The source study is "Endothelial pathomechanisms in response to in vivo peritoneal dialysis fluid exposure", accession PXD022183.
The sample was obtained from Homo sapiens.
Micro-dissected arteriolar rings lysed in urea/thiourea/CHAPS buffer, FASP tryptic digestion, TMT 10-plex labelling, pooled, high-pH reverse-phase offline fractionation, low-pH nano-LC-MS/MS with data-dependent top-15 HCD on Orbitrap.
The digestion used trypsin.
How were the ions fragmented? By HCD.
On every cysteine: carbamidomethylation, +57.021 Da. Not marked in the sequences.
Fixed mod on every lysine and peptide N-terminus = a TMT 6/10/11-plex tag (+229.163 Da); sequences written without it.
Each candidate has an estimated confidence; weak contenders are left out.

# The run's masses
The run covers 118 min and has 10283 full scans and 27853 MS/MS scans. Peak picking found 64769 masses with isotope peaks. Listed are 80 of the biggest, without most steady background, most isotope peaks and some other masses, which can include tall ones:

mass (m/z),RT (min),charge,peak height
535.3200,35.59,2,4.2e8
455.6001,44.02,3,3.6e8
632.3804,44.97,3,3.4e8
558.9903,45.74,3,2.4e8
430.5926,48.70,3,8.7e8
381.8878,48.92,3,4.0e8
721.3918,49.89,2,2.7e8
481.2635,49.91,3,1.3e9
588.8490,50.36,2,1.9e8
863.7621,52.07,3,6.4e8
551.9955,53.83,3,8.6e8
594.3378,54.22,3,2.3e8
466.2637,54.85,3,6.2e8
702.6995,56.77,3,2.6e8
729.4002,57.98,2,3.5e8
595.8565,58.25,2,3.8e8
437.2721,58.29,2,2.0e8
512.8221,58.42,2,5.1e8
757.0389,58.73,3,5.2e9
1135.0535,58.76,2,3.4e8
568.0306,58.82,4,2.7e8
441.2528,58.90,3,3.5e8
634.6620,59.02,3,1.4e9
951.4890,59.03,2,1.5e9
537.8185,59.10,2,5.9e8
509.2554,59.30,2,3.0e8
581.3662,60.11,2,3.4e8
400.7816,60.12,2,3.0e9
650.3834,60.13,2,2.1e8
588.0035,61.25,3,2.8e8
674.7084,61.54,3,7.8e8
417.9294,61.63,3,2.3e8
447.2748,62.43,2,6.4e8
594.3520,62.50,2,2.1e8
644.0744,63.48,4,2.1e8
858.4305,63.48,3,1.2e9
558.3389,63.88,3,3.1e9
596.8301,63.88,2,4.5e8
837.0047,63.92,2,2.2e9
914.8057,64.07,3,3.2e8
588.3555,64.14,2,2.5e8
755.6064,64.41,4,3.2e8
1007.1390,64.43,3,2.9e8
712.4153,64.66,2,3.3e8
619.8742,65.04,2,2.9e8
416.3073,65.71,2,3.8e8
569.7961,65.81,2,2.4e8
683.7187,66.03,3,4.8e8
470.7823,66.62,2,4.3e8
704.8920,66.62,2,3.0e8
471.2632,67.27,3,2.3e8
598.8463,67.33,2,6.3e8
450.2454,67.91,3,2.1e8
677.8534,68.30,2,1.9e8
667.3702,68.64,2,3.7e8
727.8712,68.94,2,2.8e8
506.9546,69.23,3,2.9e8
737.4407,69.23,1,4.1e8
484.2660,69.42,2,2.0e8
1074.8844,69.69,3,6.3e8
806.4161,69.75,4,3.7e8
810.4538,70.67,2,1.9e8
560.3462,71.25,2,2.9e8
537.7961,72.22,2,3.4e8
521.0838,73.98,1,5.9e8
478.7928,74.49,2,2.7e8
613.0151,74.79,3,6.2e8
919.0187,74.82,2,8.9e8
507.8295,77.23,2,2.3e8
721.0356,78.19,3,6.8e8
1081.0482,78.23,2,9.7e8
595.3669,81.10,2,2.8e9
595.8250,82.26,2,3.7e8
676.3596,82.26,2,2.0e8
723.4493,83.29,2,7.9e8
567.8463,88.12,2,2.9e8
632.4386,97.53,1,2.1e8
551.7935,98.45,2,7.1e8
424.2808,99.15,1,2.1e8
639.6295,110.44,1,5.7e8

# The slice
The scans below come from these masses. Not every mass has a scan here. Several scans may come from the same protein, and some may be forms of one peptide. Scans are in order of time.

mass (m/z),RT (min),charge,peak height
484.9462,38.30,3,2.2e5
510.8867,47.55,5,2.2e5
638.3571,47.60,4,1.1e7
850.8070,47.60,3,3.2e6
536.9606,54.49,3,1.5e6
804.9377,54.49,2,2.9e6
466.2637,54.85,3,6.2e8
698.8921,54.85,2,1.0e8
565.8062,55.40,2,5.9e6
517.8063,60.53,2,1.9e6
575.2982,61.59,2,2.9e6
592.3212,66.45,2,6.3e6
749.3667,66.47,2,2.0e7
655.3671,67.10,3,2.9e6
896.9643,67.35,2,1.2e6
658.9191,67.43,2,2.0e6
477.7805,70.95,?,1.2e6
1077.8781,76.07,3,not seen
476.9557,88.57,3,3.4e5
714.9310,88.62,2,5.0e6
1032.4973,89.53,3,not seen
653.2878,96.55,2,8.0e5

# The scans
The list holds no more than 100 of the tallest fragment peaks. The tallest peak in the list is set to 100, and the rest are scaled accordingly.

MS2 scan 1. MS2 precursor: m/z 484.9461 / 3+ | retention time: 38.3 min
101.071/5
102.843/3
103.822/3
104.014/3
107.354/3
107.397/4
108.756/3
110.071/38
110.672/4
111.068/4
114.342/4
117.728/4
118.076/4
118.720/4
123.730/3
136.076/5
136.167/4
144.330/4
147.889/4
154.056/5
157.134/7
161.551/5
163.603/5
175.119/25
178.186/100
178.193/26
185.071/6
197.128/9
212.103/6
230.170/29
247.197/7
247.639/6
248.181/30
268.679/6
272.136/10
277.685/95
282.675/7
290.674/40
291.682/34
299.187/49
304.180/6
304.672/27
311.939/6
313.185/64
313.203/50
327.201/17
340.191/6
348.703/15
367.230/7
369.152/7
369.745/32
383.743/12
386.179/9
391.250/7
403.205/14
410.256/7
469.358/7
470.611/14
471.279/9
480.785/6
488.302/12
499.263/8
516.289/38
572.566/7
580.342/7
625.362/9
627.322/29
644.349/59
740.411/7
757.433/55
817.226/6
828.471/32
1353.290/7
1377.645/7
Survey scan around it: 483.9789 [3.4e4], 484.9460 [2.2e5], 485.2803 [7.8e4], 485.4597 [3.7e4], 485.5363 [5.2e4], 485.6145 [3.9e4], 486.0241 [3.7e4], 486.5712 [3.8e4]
Best hit: no reliable match

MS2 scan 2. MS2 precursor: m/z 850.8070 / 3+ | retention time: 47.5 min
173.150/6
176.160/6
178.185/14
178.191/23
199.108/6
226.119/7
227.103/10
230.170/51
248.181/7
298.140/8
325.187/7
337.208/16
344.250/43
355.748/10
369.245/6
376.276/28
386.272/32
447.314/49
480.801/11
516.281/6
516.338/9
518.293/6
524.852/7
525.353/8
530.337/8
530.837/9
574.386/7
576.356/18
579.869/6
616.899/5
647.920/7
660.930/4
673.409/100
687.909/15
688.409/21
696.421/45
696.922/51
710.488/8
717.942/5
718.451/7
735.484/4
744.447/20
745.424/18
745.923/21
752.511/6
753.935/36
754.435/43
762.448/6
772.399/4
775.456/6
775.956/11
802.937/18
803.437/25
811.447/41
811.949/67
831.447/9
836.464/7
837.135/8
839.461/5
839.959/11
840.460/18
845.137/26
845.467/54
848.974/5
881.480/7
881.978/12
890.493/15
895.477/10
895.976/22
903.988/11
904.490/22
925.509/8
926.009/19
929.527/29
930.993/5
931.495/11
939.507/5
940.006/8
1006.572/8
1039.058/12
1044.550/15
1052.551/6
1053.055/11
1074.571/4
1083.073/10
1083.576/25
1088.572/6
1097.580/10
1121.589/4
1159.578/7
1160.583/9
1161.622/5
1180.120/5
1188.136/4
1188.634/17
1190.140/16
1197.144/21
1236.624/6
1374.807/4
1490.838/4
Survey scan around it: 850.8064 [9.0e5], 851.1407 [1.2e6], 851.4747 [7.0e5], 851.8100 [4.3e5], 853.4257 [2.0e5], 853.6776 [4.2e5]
Best hit: RPLRPQVVTDDDGQAPEAK
Reliability: high
Source protein: Adipocyte plasma membrane-associated protein (APMAP, Q9HDC9)
What each peak is:
internal PE-CO 199.108
internal PQ 226.119
internal PE 227.103
cleaved tag 230.170
internal APE 298.140
internal PQV 325.187
y4++ 337.208
y1 376.276
b1 386.272
y2 447.314
b6-NH3++ 480.801
b7-NH3++ 530.337
b7-NH3++ 13C 530.837
y3 576.356
b8-NH3++ 579.869
y4 673.409
b10-NH3++ 687.909
b10-NH3++ 13C 688.409
b10++ 696.421
b10++ 13C 696.922
b4-NH3 735.484
y5 744.447
b11-NH3++ 745.424
b11-NH3++ 13C 745.923
b4 752.511
b11++ 753.935
b11++ 13C 754.435
b12-NH3++ 802.937
b12-NH3++ 13C 803.437
b12++ 811.447
b12++ 13C 811.949
b13-NH3++ 831.447
b13++ 839.959
b13++ 13C 840.460
precursor-NH3+++ 845.137
precursor-NH3+++ 13C 845.467
b14-NH3++ 895.477
b14++ 903.988
b14++ 13C 904.490
y7 929.527
b15-NH3++ 930.993
b15-NH3++ 13C 931.495
b15++ 939.507
b15++ 13C 940.006
y8 1044.550
b17++ 1052.551
b17++ 13C 1053.055
y18-NH3++ 1074.571
y18++ 1083.073
y18++ 13C 1083.576
y9 1159.578
y9 13C 1160.583
b10-NH3 1374.807

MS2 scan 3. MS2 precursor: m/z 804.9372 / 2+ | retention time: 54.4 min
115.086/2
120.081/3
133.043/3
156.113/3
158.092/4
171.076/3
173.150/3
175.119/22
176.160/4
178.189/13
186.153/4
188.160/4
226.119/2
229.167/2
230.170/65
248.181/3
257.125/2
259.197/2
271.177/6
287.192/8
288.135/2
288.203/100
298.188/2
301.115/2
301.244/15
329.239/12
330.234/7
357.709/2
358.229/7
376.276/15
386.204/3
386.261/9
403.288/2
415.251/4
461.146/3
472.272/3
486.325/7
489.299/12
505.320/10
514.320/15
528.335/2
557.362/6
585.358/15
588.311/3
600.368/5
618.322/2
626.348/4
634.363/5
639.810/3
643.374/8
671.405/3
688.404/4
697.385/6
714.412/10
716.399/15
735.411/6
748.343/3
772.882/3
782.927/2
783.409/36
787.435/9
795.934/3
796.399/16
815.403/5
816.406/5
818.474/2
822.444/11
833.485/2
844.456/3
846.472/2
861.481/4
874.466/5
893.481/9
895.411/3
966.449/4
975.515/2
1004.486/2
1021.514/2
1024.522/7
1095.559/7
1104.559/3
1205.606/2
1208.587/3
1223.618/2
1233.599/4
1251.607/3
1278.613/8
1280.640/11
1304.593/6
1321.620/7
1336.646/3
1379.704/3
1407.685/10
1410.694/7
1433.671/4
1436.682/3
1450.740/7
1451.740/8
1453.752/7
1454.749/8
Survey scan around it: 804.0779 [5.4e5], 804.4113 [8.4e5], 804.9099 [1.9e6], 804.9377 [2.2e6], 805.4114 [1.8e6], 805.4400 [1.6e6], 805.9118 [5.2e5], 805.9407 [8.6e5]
Best hit: VGQAMASTEEK
Reliability: high
Source protein: Dolichyl-diphosphooligosaccharide--protein glycosyltransferase subunit STT3A (STT3A, P46977)
What each peak is:
cleaved tag 230.170
internal GQA 257.125
a1 301.244
b1 329.239
y1 376.276
b2 386.261
a3 486.325
y2 505.320
b3 514.320
a4 557.362
b4 585.358
y3 634.363
a5 688.404
b5 716.399
y4 735.411
b6 787.435
precursor-H2O++ 795.934
y5 822.444
a7 846.472
b7 874.466
y6 893.481
b8 975.515
y7 1024.522
y8 1095.559
b9 1104.559
y9-H2O 1205.606
y9 1223.618
b10 1233.599
y10 1280.640

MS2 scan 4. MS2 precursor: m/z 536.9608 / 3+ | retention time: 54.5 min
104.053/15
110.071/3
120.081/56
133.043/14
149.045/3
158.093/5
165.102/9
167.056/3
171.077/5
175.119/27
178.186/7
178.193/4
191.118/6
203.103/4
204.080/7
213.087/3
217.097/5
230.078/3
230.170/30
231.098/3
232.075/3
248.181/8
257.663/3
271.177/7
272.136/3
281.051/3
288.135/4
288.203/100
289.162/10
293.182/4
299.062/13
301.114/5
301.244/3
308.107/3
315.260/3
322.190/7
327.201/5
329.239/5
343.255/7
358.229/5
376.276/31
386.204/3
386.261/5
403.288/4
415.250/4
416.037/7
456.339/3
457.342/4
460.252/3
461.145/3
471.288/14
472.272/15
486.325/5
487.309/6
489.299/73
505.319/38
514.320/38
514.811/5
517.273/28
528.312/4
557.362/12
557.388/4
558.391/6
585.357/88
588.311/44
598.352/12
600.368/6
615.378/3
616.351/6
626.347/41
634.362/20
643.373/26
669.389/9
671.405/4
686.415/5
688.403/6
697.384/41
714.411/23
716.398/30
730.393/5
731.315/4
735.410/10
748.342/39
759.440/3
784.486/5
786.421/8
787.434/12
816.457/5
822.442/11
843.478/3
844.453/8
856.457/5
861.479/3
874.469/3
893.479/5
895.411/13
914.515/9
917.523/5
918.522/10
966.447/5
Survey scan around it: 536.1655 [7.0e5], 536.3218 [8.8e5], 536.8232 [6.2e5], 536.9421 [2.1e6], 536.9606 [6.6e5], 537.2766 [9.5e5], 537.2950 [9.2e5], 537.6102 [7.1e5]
The same neutral mass as scan 3, in a different charge state and at about the same time. The peaks in common include scan 3's b6, b7, y1, y2, y3, y4, y5 and y6.
Best hit: VGQAMASTEEK
Reliability: high
Source protein: Dolichyl-diphosphooligosaccharide--protein glycosyltransferase subunit STT3A (STT3A, P46977)
What each peak is:
Imm-M 104.053
cleaved tag 230.170
a1 301.244
b1 329.239
y1 376.276
b2 386.261
a3 486.325
y2-H2O 487.309
y2 505.319
b3 514.320
a4 557.362
b4 585.357
y3-H2O 616.351
y3 634.362
a5 688.403
b5 716.398
y4 735.410
a6 759.440
b6 787.434
y5 822.442
b7-H2O 856.457
b7 874.469
y6 893.479

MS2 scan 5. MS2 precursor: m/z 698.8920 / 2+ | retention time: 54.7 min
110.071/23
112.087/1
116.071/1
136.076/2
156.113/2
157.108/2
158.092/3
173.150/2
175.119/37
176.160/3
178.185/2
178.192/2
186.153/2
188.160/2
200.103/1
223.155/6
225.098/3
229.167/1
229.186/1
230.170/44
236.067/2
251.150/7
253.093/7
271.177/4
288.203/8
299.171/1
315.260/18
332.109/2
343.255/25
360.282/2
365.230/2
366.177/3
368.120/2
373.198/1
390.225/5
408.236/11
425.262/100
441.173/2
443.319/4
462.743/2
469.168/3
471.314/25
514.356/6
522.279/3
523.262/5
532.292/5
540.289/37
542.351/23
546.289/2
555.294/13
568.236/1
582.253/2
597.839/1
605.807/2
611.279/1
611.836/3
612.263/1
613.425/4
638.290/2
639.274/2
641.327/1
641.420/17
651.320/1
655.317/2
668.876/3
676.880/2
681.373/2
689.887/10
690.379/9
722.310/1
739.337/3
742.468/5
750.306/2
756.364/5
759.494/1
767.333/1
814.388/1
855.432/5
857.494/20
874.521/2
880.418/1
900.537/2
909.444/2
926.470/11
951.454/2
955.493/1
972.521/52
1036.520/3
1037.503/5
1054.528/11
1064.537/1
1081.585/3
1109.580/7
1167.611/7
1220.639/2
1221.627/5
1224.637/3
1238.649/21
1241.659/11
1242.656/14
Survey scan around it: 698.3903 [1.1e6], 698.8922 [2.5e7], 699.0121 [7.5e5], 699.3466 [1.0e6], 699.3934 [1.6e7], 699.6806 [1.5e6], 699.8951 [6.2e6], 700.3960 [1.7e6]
Best hit: LQAVTDDHIR
Reliability: high
Source protein: Flavin reductase (NADPH) (BLVRB, P30043)
What each peak is:
Imm-H 110.071
Imm-R-NH3 112.087
y1-H2O 157.108
y1-NH3 158.092
y1 175.119
internal QA 200.103
internal HI-CO 223.155
internal DH-CO 225.098
cleaved tag 230.170
internal HI 251.150
internal DH 253.093
y2-NH3 271.177
y2 288.203
internal QAV 299.171
a1 315.260
internal TDD 332.109
b1 343.255
internal DHI 366.177
internal DDH 368.120
y3-NH3 408.236
y3 425.262
a2 443.319
internal TDDH 469.168
b2 471.314
a3 514.356
y4-H2O 522.279
y4-NH3 523.262
y4 540.289
b3 542.351
b8-H2O++ 546.289
b8++ 555.294
b9++ 611.836
a4 613.425
y5-NH3 638.290
b4 641.420
y5 655.317
precursor-H2O++ 689.887
precursor-NH3++ 690.379
y6-NH3 739.337
b5 742.468
y6 756.364
y7 855.432
b6 857.494
y8-NH3 909.444
y8 926.470
b7-NH3 955.493
b7 972.521
y9-H2O 1036.520
y9-NH3 1037.503
y9 1054.528
a8 1081.585
b8 1109.580

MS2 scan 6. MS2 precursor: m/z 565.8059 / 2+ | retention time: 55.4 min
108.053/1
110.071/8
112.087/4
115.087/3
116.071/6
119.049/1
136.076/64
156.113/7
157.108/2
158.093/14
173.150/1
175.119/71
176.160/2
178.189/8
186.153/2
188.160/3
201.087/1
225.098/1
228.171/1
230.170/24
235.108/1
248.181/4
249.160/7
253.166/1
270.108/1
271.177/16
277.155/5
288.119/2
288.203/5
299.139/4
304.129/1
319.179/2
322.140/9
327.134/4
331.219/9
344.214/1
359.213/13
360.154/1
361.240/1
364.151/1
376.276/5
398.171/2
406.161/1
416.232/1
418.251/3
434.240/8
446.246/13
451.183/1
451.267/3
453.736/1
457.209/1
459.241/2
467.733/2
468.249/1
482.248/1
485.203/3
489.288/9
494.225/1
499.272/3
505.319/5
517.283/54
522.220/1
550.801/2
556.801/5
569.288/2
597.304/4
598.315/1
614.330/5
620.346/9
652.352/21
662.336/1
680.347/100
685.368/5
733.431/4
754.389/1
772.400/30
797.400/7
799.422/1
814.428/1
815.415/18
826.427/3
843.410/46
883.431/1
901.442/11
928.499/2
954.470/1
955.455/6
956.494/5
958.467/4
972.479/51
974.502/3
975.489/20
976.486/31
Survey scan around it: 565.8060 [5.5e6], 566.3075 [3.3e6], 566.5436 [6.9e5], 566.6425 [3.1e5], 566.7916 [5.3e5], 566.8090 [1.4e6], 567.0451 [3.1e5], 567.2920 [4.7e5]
Best hit: ESAYYLR
Reliability: high
Source protein: Torsin-1A-interacting protein 1 (TOR1AIP1, Q5JTV8)
What each peak is:
Imm-R-NH3 112.087
Imm-Y 136.076
y1-H2O 157.108
y1-NH3 158.093
y1 175.119
cleaved tag 230.170
internal AY 235.108
internal YL-CO 249.160
y2-NH3 271.177
internal YL 277.155
y2 288.203
internal YY-CO 299.139
internal SAY-H2O 304.129
internal SAY 322.140
internal YY 327.134
a1 331.219
b1 359.213
internal AYY 398.171
a2 418.251
y3-NH3 434.240
b2 446.246
y3 451.267
internal SAYY 485.203
a3 489.288
b3-H2O 499.272
b3 517.283
precursor-H2O++ 556.801
y4-NH3 597.304
y4 614.330
a4 652.352
b4-H2O 662.336
b4 680.347
y5 685.368
y6-H2O 754.389
y6 772.400
a5 815.415
b5 843.410
a6 928.499
b6 956.494

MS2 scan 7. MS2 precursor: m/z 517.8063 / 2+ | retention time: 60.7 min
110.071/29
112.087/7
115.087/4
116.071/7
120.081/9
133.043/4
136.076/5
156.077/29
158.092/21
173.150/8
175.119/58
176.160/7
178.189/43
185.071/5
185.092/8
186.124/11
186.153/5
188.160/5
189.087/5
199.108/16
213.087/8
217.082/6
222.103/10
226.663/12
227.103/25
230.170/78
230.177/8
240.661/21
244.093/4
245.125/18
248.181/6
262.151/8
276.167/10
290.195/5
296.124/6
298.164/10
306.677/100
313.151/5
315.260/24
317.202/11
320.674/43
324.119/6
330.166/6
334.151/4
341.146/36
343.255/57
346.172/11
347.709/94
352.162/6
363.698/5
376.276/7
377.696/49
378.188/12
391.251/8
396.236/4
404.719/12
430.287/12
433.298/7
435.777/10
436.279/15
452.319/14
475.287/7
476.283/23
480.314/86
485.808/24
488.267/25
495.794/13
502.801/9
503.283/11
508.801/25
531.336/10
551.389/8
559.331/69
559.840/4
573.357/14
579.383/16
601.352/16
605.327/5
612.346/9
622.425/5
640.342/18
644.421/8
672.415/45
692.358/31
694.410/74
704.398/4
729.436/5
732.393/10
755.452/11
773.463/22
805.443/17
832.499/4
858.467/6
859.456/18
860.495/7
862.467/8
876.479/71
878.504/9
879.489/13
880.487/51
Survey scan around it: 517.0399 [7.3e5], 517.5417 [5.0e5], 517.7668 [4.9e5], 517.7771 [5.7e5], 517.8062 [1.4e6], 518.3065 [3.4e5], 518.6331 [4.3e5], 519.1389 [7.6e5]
Best hit: LSELTSR
Reliability: high
Source protein: LIM and senescent cell antigen-like-containing domain protein 2 (LIMS2, Q7Z4I7)
What each peak is:
Imm-R-NH3 112.087
y1-NH3 158.092
y1 175.119
cleaved tag 230.170
y2-NH3 245.125
y2 262.151
a1 315.260
internal SEL 330.166
b1 343.255
y3-NH3 346.172
b2 430.287
y4 476.283
precursor-H2O++ 508.801
a3 531.336
b3 559.331
y5 605.327
a4 644.421
b4 672.415
y6 692.358
b5-H2O 755.452
b5 773.463
a6 832.499
b6 860.495

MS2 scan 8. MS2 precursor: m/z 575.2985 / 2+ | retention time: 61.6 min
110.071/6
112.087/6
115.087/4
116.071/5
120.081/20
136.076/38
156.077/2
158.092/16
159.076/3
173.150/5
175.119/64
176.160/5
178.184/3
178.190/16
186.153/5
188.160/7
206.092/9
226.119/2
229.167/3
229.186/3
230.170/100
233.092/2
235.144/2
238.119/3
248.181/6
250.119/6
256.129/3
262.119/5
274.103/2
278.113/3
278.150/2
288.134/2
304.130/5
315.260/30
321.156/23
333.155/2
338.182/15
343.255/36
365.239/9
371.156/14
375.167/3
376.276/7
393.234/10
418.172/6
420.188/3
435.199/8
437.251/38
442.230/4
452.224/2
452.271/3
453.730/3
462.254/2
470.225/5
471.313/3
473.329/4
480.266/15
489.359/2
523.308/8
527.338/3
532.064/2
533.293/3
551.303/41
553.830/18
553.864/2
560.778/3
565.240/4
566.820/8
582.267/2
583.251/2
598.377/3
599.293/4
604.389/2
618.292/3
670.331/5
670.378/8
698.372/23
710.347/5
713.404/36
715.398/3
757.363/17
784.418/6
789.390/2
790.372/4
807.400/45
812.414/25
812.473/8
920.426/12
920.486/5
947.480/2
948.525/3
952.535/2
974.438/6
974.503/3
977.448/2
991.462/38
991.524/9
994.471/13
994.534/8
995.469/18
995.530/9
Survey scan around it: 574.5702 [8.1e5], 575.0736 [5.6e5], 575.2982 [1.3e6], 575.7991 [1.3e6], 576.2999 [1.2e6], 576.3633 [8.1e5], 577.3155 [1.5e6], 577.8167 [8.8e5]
Best hit: YSAFNYR
Reliability: high
Source protein: GTPase IMAP family member 8 (GIMAP8, Q8ND71)
What each peak is:
Imm-R-NH3 112.087
Imm-F 120.081
Imm-Y 136.076
y1-NH3 158.092
y1 175.119
cleaved tag 230.170
y2-NH3 321.156
internal AFN 333.155
y2 338.182
a1 365.239
b1 393.234
internal SAFN 420.188
y3-NH3 435.199
y3 452.224
a2 452.271
b2-H2O 462.254
b2 480.266
a3 523.308
b3-H2O 533.293
b3 551.303
y4-NH3 582.267
y4 599.293
y5 670.331
a4 670.378
b4 698.372
y6 757.363
a5 784.418
b5 812.414
Looks chimeric with: LPSADVYR (2+, m/z 575.33): y3 437.251, b3 527.338, b4 598.377, y6 710.347, b5 713.404, y7 807.400, b6 812.473

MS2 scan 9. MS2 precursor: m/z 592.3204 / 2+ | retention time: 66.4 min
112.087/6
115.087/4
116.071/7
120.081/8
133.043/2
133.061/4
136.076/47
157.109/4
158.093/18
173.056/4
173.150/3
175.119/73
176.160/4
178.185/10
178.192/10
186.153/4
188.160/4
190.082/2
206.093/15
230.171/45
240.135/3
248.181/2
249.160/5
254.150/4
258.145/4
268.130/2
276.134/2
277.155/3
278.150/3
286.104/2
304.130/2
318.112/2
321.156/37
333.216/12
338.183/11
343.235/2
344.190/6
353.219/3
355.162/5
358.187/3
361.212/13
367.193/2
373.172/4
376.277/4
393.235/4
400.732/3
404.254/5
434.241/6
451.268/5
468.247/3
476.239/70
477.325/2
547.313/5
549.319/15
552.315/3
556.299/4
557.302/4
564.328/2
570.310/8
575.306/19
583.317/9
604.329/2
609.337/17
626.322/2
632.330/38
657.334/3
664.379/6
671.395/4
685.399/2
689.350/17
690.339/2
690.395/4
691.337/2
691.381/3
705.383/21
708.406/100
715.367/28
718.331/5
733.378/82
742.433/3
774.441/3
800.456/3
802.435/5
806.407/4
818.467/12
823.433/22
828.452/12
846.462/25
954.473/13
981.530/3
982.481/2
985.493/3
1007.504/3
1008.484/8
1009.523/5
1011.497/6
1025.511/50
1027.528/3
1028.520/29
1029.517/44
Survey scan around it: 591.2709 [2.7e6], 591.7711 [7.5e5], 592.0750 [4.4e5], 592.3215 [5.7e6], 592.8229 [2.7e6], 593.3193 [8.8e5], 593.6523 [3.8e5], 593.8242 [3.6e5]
Best hit: MDVGTIYR
Reliability: high
Source protein: Dysferlin (DYSF, O75923)
What each peak is:
Imm-R-NH3 112.087
Imm-Y 136.076
y1-H2O 157.109
y1-NH3 158.093
y1 175.119
cleaved tag 230.171
internal VGT-H2O 240.135
internal IY-CO 249.160
internal VGT 258.145
internal IY 277.155
y2-NH3 321.156
a1 333.216
y2 338.183
b1 361.212
internal DVGT 373.172
y3-NH3 434.241
y3 451.268
b2 476.239
a3 547.313
y4 552.315
b3-H2O 557.302
b3 575.306
precursor-H2O++ 583.317
y5 609.337
b4 632.330
y6-H2O 690.395
y6-NH3 691.381
a5 705.383
y6 708.406
b5-H2O 715.367
b5 733.378
y7-NH3 806.407
a6 818.467
y7 823.433
b6-H2O 828.452
b6 846.462
a7 981.530
b7 1009.523

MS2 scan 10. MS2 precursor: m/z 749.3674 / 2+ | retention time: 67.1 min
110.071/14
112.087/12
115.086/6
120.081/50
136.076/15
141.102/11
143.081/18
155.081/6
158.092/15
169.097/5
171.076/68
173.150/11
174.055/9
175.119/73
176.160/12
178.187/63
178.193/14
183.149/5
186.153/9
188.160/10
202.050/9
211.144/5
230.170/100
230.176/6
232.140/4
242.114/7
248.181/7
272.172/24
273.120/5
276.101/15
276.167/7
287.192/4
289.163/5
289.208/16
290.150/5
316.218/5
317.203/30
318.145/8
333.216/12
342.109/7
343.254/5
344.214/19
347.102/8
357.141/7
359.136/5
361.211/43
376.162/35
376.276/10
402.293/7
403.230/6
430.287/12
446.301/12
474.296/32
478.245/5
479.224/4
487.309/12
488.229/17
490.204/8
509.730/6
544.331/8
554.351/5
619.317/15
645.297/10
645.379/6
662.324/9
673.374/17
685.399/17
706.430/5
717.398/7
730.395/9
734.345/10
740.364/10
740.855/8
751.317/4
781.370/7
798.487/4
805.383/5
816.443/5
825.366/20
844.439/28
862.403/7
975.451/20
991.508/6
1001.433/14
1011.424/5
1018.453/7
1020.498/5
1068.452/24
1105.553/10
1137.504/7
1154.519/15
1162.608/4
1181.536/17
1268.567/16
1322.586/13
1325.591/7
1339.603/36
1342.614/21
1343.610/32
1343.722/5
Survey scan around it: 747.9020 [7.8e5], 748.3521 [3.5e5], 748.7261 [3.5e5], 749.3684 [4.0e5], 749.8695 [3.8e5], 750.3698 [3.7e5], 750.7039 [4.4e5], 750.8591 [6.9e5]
Best hit: SLGGEGNFNW[Dioxidation]R
Reliability: fairly high
Source protein: Dysferlin (DYSF, O75923)
What each peak is:
Imm-R-NH3 112.087
Imm-F 120.081
y1-NH3 158.092
y1 175.119
cleaved tag 230.170
a1 289.208
b1 317.203
y2-NH3 376.162
a2 402.293
b2 430.287
b3 487.309
y3-NH3 490.204
b4 544.331
a5 645.379
b5 673.374
b6 730.395
precursor-H2O++ 740.364
precursor-NH3++ 740.855
y5-NH3 751.317
a7 816.443
y6 825.366
b7 844.439
b8 991.508
y8 1011.424
y9 1068.452
b9 1105.553
y10 1181.536

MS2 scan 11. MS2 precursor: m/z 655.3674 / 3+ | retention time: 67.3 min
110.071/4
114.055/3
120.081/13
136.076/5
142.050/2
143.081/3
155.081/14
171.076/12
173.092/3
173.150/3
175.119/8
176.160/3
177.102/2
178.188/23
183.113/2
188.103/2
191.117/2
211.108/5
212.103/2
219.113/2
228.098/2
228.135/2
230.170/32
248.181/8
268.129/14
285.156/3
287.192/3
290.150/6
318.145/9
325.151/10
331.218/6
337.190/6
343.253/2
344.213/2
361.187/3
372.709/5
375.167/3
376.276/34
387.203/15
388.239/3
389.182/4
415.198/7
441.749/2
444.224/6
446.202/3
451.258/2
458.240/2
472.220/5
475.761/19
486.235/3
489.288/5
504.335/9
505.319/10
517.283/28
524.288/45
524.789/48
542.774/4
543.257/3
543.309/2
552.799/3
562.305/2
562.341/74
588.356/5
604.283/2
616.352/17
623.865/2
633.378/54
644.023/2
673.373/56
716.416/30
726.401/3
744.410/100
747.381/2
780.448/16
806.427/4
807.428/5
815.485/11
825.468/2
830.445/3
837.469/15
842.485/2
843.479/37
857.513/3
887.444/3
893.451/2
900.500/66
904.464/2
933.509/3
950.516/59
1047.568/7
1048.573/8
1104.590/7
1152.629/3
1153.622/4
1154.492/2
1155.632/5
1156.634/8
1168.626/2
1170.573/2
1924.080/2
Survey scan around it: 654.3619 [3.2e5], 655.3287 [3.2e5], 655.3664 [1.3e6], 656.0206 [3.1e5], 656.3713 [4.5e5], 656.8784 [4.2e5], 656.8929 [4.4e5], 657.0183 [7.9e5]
Best hit: TREGALSMARATLAQR at M+3
Reliability: fairly high
Source protein: MYG1 exonuclease (MYG1, Q9HB07)
What each peak is:
y1 175.119
cleaved tag 230.170
b1 331.218
b4++ 337.190
b5++ 372.709
y10++ 552.799
y5 588.356
b3 616.352
b4 673.373
b5-H2O 726.401
b5 744.410
y15-NH3++ 807.428
y7 815.485
b6 857.513
y10 1104.590

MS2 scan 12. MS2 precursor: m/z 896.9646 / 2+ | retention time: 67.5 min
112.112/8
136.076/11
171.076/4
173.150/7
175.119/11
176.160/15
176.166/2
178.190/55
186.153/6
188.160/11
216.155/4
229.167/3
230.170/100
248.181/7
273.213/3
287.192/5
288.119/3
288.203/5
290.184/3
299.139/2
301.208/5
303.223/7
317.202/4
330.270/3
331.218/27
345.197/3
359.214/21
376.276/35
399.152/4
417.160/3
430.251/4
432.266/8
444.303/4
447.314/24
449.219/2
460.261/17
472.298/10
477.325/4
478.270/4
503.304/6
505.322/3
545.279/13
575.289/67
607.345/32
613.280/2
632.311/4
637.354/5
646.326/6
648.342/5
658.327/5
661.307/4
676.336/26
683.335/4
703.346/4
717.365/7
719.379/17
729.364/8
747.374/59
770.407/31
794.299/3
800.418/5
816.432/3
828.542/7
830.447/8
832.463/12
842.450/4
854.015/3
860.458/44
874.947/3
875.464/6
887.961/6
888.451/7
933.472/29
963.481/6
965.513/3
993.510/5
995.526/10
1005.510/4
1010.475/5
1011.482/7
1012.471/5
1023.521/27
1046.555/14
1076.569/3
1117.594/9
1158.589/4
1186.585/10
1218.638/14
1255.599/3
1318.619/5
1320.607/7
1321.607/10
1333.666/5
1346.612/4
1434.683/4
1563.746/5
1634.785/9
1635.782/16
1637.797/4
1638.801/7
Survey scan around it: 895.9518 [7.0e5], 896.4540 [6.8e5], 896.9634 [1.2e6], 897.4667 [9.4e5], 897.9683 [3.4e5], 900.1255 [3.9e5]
Best hit: TEDTALYYCAK
Reliability: high
Source protein: Immunoglobulin heavy variable 3-43 (IGHV3-43, A0A0B4J1X8)
What each peak is:
Imm-Y 136.076
cleaved tag 230.170
internal DTA 288.119
a1 303.223
b1 331.218
y1 376.276
internal EDTA 417.160
a2 432.266
y2 447.314
b2 460.261
b3 575.289
y3 607.345
a4 648.342
b4-H2O 658.327
b4 676.336
a5 719.379
b5-H2O 729.364
b5 747.374
y4 770.407
a6 832.463
b6-H2O 842.450
b6 860.458
precursor-H2O++ 887.961
precursor-NH3++ 888.451
y5 933.472
a7 995.526
b7-H2O 1005.510
b7 1023.521
y6 1046.555
y7 1117.594
a8 1158.589
b8 1186.585
y8 1218.638
a9 1318.619
y9 1333.666
b9 1346.612

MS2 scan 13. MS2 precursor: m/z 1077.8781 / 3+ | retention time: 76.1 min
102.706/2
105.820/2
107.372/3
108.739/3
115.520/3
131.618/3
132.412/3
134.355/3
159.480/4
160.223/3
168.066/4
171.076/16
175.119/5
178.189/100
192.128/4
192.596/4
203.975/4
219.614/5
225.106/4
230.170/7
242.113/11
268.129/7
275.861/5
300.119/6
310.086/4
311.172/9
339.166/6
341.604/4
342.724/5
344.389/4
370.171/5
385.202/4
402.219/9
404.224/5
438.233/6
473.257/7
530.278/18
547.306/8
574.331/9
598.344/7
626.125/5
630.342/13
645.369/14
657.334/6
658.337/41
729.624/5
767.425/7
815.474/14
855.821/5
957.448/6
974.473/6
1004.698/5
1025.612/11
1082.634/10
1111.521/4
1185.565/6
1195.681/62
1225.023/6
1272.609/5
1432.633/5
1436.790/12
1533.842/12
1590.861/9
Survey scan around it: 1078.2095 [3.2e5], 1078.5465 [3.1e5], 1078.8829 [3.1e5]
Best hit: no reliable match

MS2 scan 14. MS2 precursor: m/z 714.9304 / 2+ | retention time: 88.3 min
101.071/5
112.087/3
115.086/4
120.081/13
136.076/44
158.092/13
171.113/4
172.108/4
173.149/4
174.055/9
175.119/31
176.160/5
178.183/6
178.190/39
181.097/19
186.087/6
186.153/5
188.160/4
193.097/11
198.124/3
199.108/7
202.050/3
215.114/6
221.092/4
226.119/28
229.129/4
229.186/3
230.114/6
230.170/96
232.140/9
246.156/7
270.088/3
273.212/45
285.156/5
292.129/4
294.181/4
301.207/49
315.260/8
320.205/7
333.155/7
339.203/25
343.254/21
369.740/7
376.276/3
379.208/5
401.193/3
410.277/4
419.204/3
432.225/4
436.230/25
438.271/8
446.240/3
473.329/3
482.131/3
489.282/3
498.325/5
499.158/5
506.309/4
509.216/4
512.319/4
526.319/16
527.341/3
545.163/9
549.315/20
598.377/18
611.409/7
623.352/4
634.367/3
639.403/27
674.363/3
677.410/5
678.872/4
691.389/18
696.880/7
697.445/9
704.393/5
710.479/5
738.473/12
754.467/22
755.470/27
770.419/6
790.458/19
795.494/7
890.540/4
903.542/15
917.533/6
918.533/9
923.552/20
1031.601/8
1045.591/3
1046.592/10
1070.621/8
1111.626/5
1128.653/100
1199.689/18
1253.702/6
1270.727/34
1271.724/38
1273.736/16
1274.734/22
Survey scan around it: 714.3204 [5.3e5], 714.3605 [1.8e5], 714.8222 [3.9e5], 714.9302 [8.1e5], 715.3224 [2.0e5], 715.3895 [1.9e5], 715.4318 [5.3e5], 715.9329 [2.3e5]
Best hit: APQLVGQFIAR
Reliability: high
Source protein: Programmed cell death protein 4 (PDCD4, Q53EL6)
What each peak is:
Imm-Q 101.071
Imm-R-NH3 112.087
Imm-F 120.081
y1-NH3 158.092
y1 175.119
y2-NH3 229.129
cleaved tag 230.170
y2 246.156
a1 273.212
internal VGQ 285.156
b1 301.207
internal GQF 333.155
internal PQL 339.203
internal VGQF 432.225
internal PQLV 438.271
internal GQFI 446.240
y4-NH3 489.282
a3 498.325
y4 506.309
b3 526.319
a4 611.409
internal PQLVGQ 623.352
y5 634.367
b4 639.403
y6-NH3 674.363
y6 691.389
a5 710.479
b5 738.473
y7 790.458
b6 795.494
y8 903.542
b7 923.552
y9 1031.601
b8 1070.621
y10-NH3 1111.626
y10 1128.653

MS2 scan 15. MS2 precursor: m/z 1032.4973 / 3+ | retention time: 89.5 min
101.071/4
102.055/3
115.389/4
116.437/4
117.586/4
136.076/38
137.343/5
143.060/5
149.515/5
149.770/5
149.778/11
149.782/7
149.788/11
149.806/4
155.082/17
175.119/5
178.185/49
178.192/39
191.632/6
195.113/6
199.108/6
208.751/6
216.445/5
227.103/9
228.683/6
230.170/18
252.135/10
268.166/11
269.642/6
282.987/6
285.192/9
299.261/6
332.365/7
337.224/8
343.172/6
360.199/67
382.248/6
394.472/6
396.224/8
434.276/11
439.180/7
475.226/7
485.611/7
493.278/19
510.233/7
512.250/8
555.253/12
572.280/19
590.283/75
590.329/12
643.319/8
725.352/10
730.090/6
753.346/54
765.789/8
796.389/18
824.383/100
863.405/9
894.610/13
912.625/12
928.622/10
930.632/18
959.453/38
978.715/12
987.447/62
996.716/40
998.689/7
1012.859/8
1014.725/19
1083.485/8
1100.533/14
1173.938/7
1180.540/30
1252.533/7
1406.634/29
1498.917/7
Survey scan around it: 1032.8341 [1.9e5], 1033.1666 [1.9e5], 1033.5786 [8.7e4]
Best hit: GGMDYAYIPPPGLQPEPGYGYAPN[Deamidated]QGR
Reliability: high
Source protein: Lipoma-preferred partner (LPP, Q93052)
What each peak is:
Imm-Q 101.071
Imm-E 102.055
Imm-Y 136.076
internal PG 155.082
y1 175.119
internal PP 195.113
internal PE-CO 199.108
internal PE 227.103
cleaved tag 230.170
internal PPG 252.135
internal PGL 268.166
y3-NH3 343.172
y3 360.199
internal PGLQ 396.224
y4 475.226
internal PPGLQ 493.278
y5-NH3 555.253
y5 572.280
b4 590.283
internal PPPGLQ 590.329
y6 643.319
a5 725.352
b5 753.346
a6 796.389
b6 824.383
y8 863.405
a7 959.453
b7 987.447
y10 1083.485
b8 1100.533
y11 1180.540
y13 1406.634

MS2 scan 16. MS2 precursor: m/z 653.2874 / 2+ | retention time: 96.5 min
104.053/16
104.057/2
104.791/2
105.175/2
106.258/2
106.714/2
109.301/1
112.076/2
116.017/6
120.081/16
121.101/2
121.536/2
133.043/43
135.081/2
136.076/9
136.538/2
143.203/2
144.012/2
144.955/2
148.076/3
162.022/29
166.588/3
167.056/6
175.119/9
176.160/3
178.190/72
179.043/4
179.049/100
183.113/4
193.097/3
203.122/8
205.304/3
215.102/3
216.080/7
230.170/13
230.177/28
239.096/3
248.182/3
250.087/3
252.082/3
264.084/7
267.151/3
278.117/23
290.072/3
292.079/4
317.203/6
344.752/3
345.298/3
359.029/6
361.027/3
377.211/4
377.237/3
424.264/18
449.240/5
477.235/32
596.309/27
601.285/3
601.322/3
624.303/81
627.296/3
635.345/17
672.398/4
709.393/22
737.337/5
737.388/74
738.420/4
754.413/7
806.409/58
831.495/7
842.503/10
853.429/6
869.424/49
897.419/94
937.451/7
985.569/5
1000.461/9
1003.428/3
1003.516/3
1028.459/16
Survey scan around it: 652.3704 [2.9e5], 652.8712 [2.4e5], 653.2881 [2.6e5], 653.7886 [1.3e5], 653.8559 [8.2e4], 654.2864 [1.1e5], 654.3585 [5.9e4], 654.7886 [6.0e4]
Best hit: SCFLCMVC
Reliability: high
Source protein: Cysteine and glycine-rich protein 1 (CSRP1, P21291)
What each peak is:
Imm-M 104.053
Imm-F 120.081
Imm-C(cam) 133.043
y1 179.049
cleaved tag 230.170
internal CM-CO 264.084
y2 278.117
internal CM 292.079
b1 317.203
a2 449.240
b2 477.235
a3 596.309
b3 624.303
a4 709.393
b4 737.388
a5 869.424
b5 897.419
a6 1000.461
b6 1028.459

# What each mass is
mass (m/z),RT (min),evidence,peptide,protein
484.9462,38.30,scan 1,no label,-
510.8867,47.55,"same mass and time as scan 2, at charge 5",RPLRPQVVTDDDGQAPEAK,APMAP
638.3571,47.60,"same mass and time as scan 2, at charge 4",RPLRPQVVTDDDGQAPEAK,APMAP
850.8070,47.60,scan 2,RPLRPQVVTDDDGQAPEAK,APMAP
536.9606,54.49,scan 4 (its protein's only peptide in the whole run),VGQAMASTEEK,STT3A (rests on one peptide)
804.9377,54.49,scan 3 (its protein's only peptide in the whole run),VGQAMASTEEK,STT3A (rests on one peptide)
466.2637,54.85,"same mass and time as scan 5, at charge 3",LQAVTDDHIR,BLVRB
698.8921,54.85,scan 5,LQAVTDDHIR,BLVRB
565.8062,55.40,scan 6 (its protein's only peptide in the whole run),ESAYYLR,TOR1AIP1 (rests on one peptide)
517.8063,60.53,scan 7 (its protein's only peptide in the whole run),LSELTSR,LIMS2 (rests on one peptide)
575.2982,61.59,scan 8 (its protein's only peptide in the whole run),YSAFNYR,GIMAP8 (rests on one peptide)
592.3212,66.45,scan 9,MDVGTIYR,DYSF
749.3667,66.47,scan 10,SLGGEGNFNW[Dioxidation]R,DYSF
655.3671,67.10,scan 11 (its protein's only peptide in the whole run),TREGALSMARATLAQR at M+3,MYG1 (rests on one peptide)
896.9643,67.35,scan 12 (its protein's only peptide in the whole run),TEDTALYYCAK,IGHV3-43 (rests on one peptide)
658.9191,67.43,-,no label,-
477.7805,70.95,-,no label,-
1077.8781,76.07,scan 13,no label,-
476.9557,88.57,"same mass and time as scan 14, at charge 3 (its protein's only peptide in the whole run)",APQLVGQFIAR,PDCD4 (rests on one peptide)
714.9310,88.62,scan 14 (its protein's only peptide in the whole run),APQLVGQFIAR,PDCD4 (rests on one peptide)
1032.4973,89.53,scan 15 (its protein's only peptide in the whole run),GGMDYAYIPPPGLQPEPGYGYAPN[Deamidated]QGR,LPP (rests on one peptide)
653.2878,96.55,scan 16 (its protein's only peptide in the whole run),SCFLCMVC,CSRP1 (rests on one peptide)

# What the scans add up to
- Scans 9 and 10: 2 peptides of Dysferlin (DYSF, O75923). These scans cover residues 303-310 and 1860-1870 of its 2080 residues.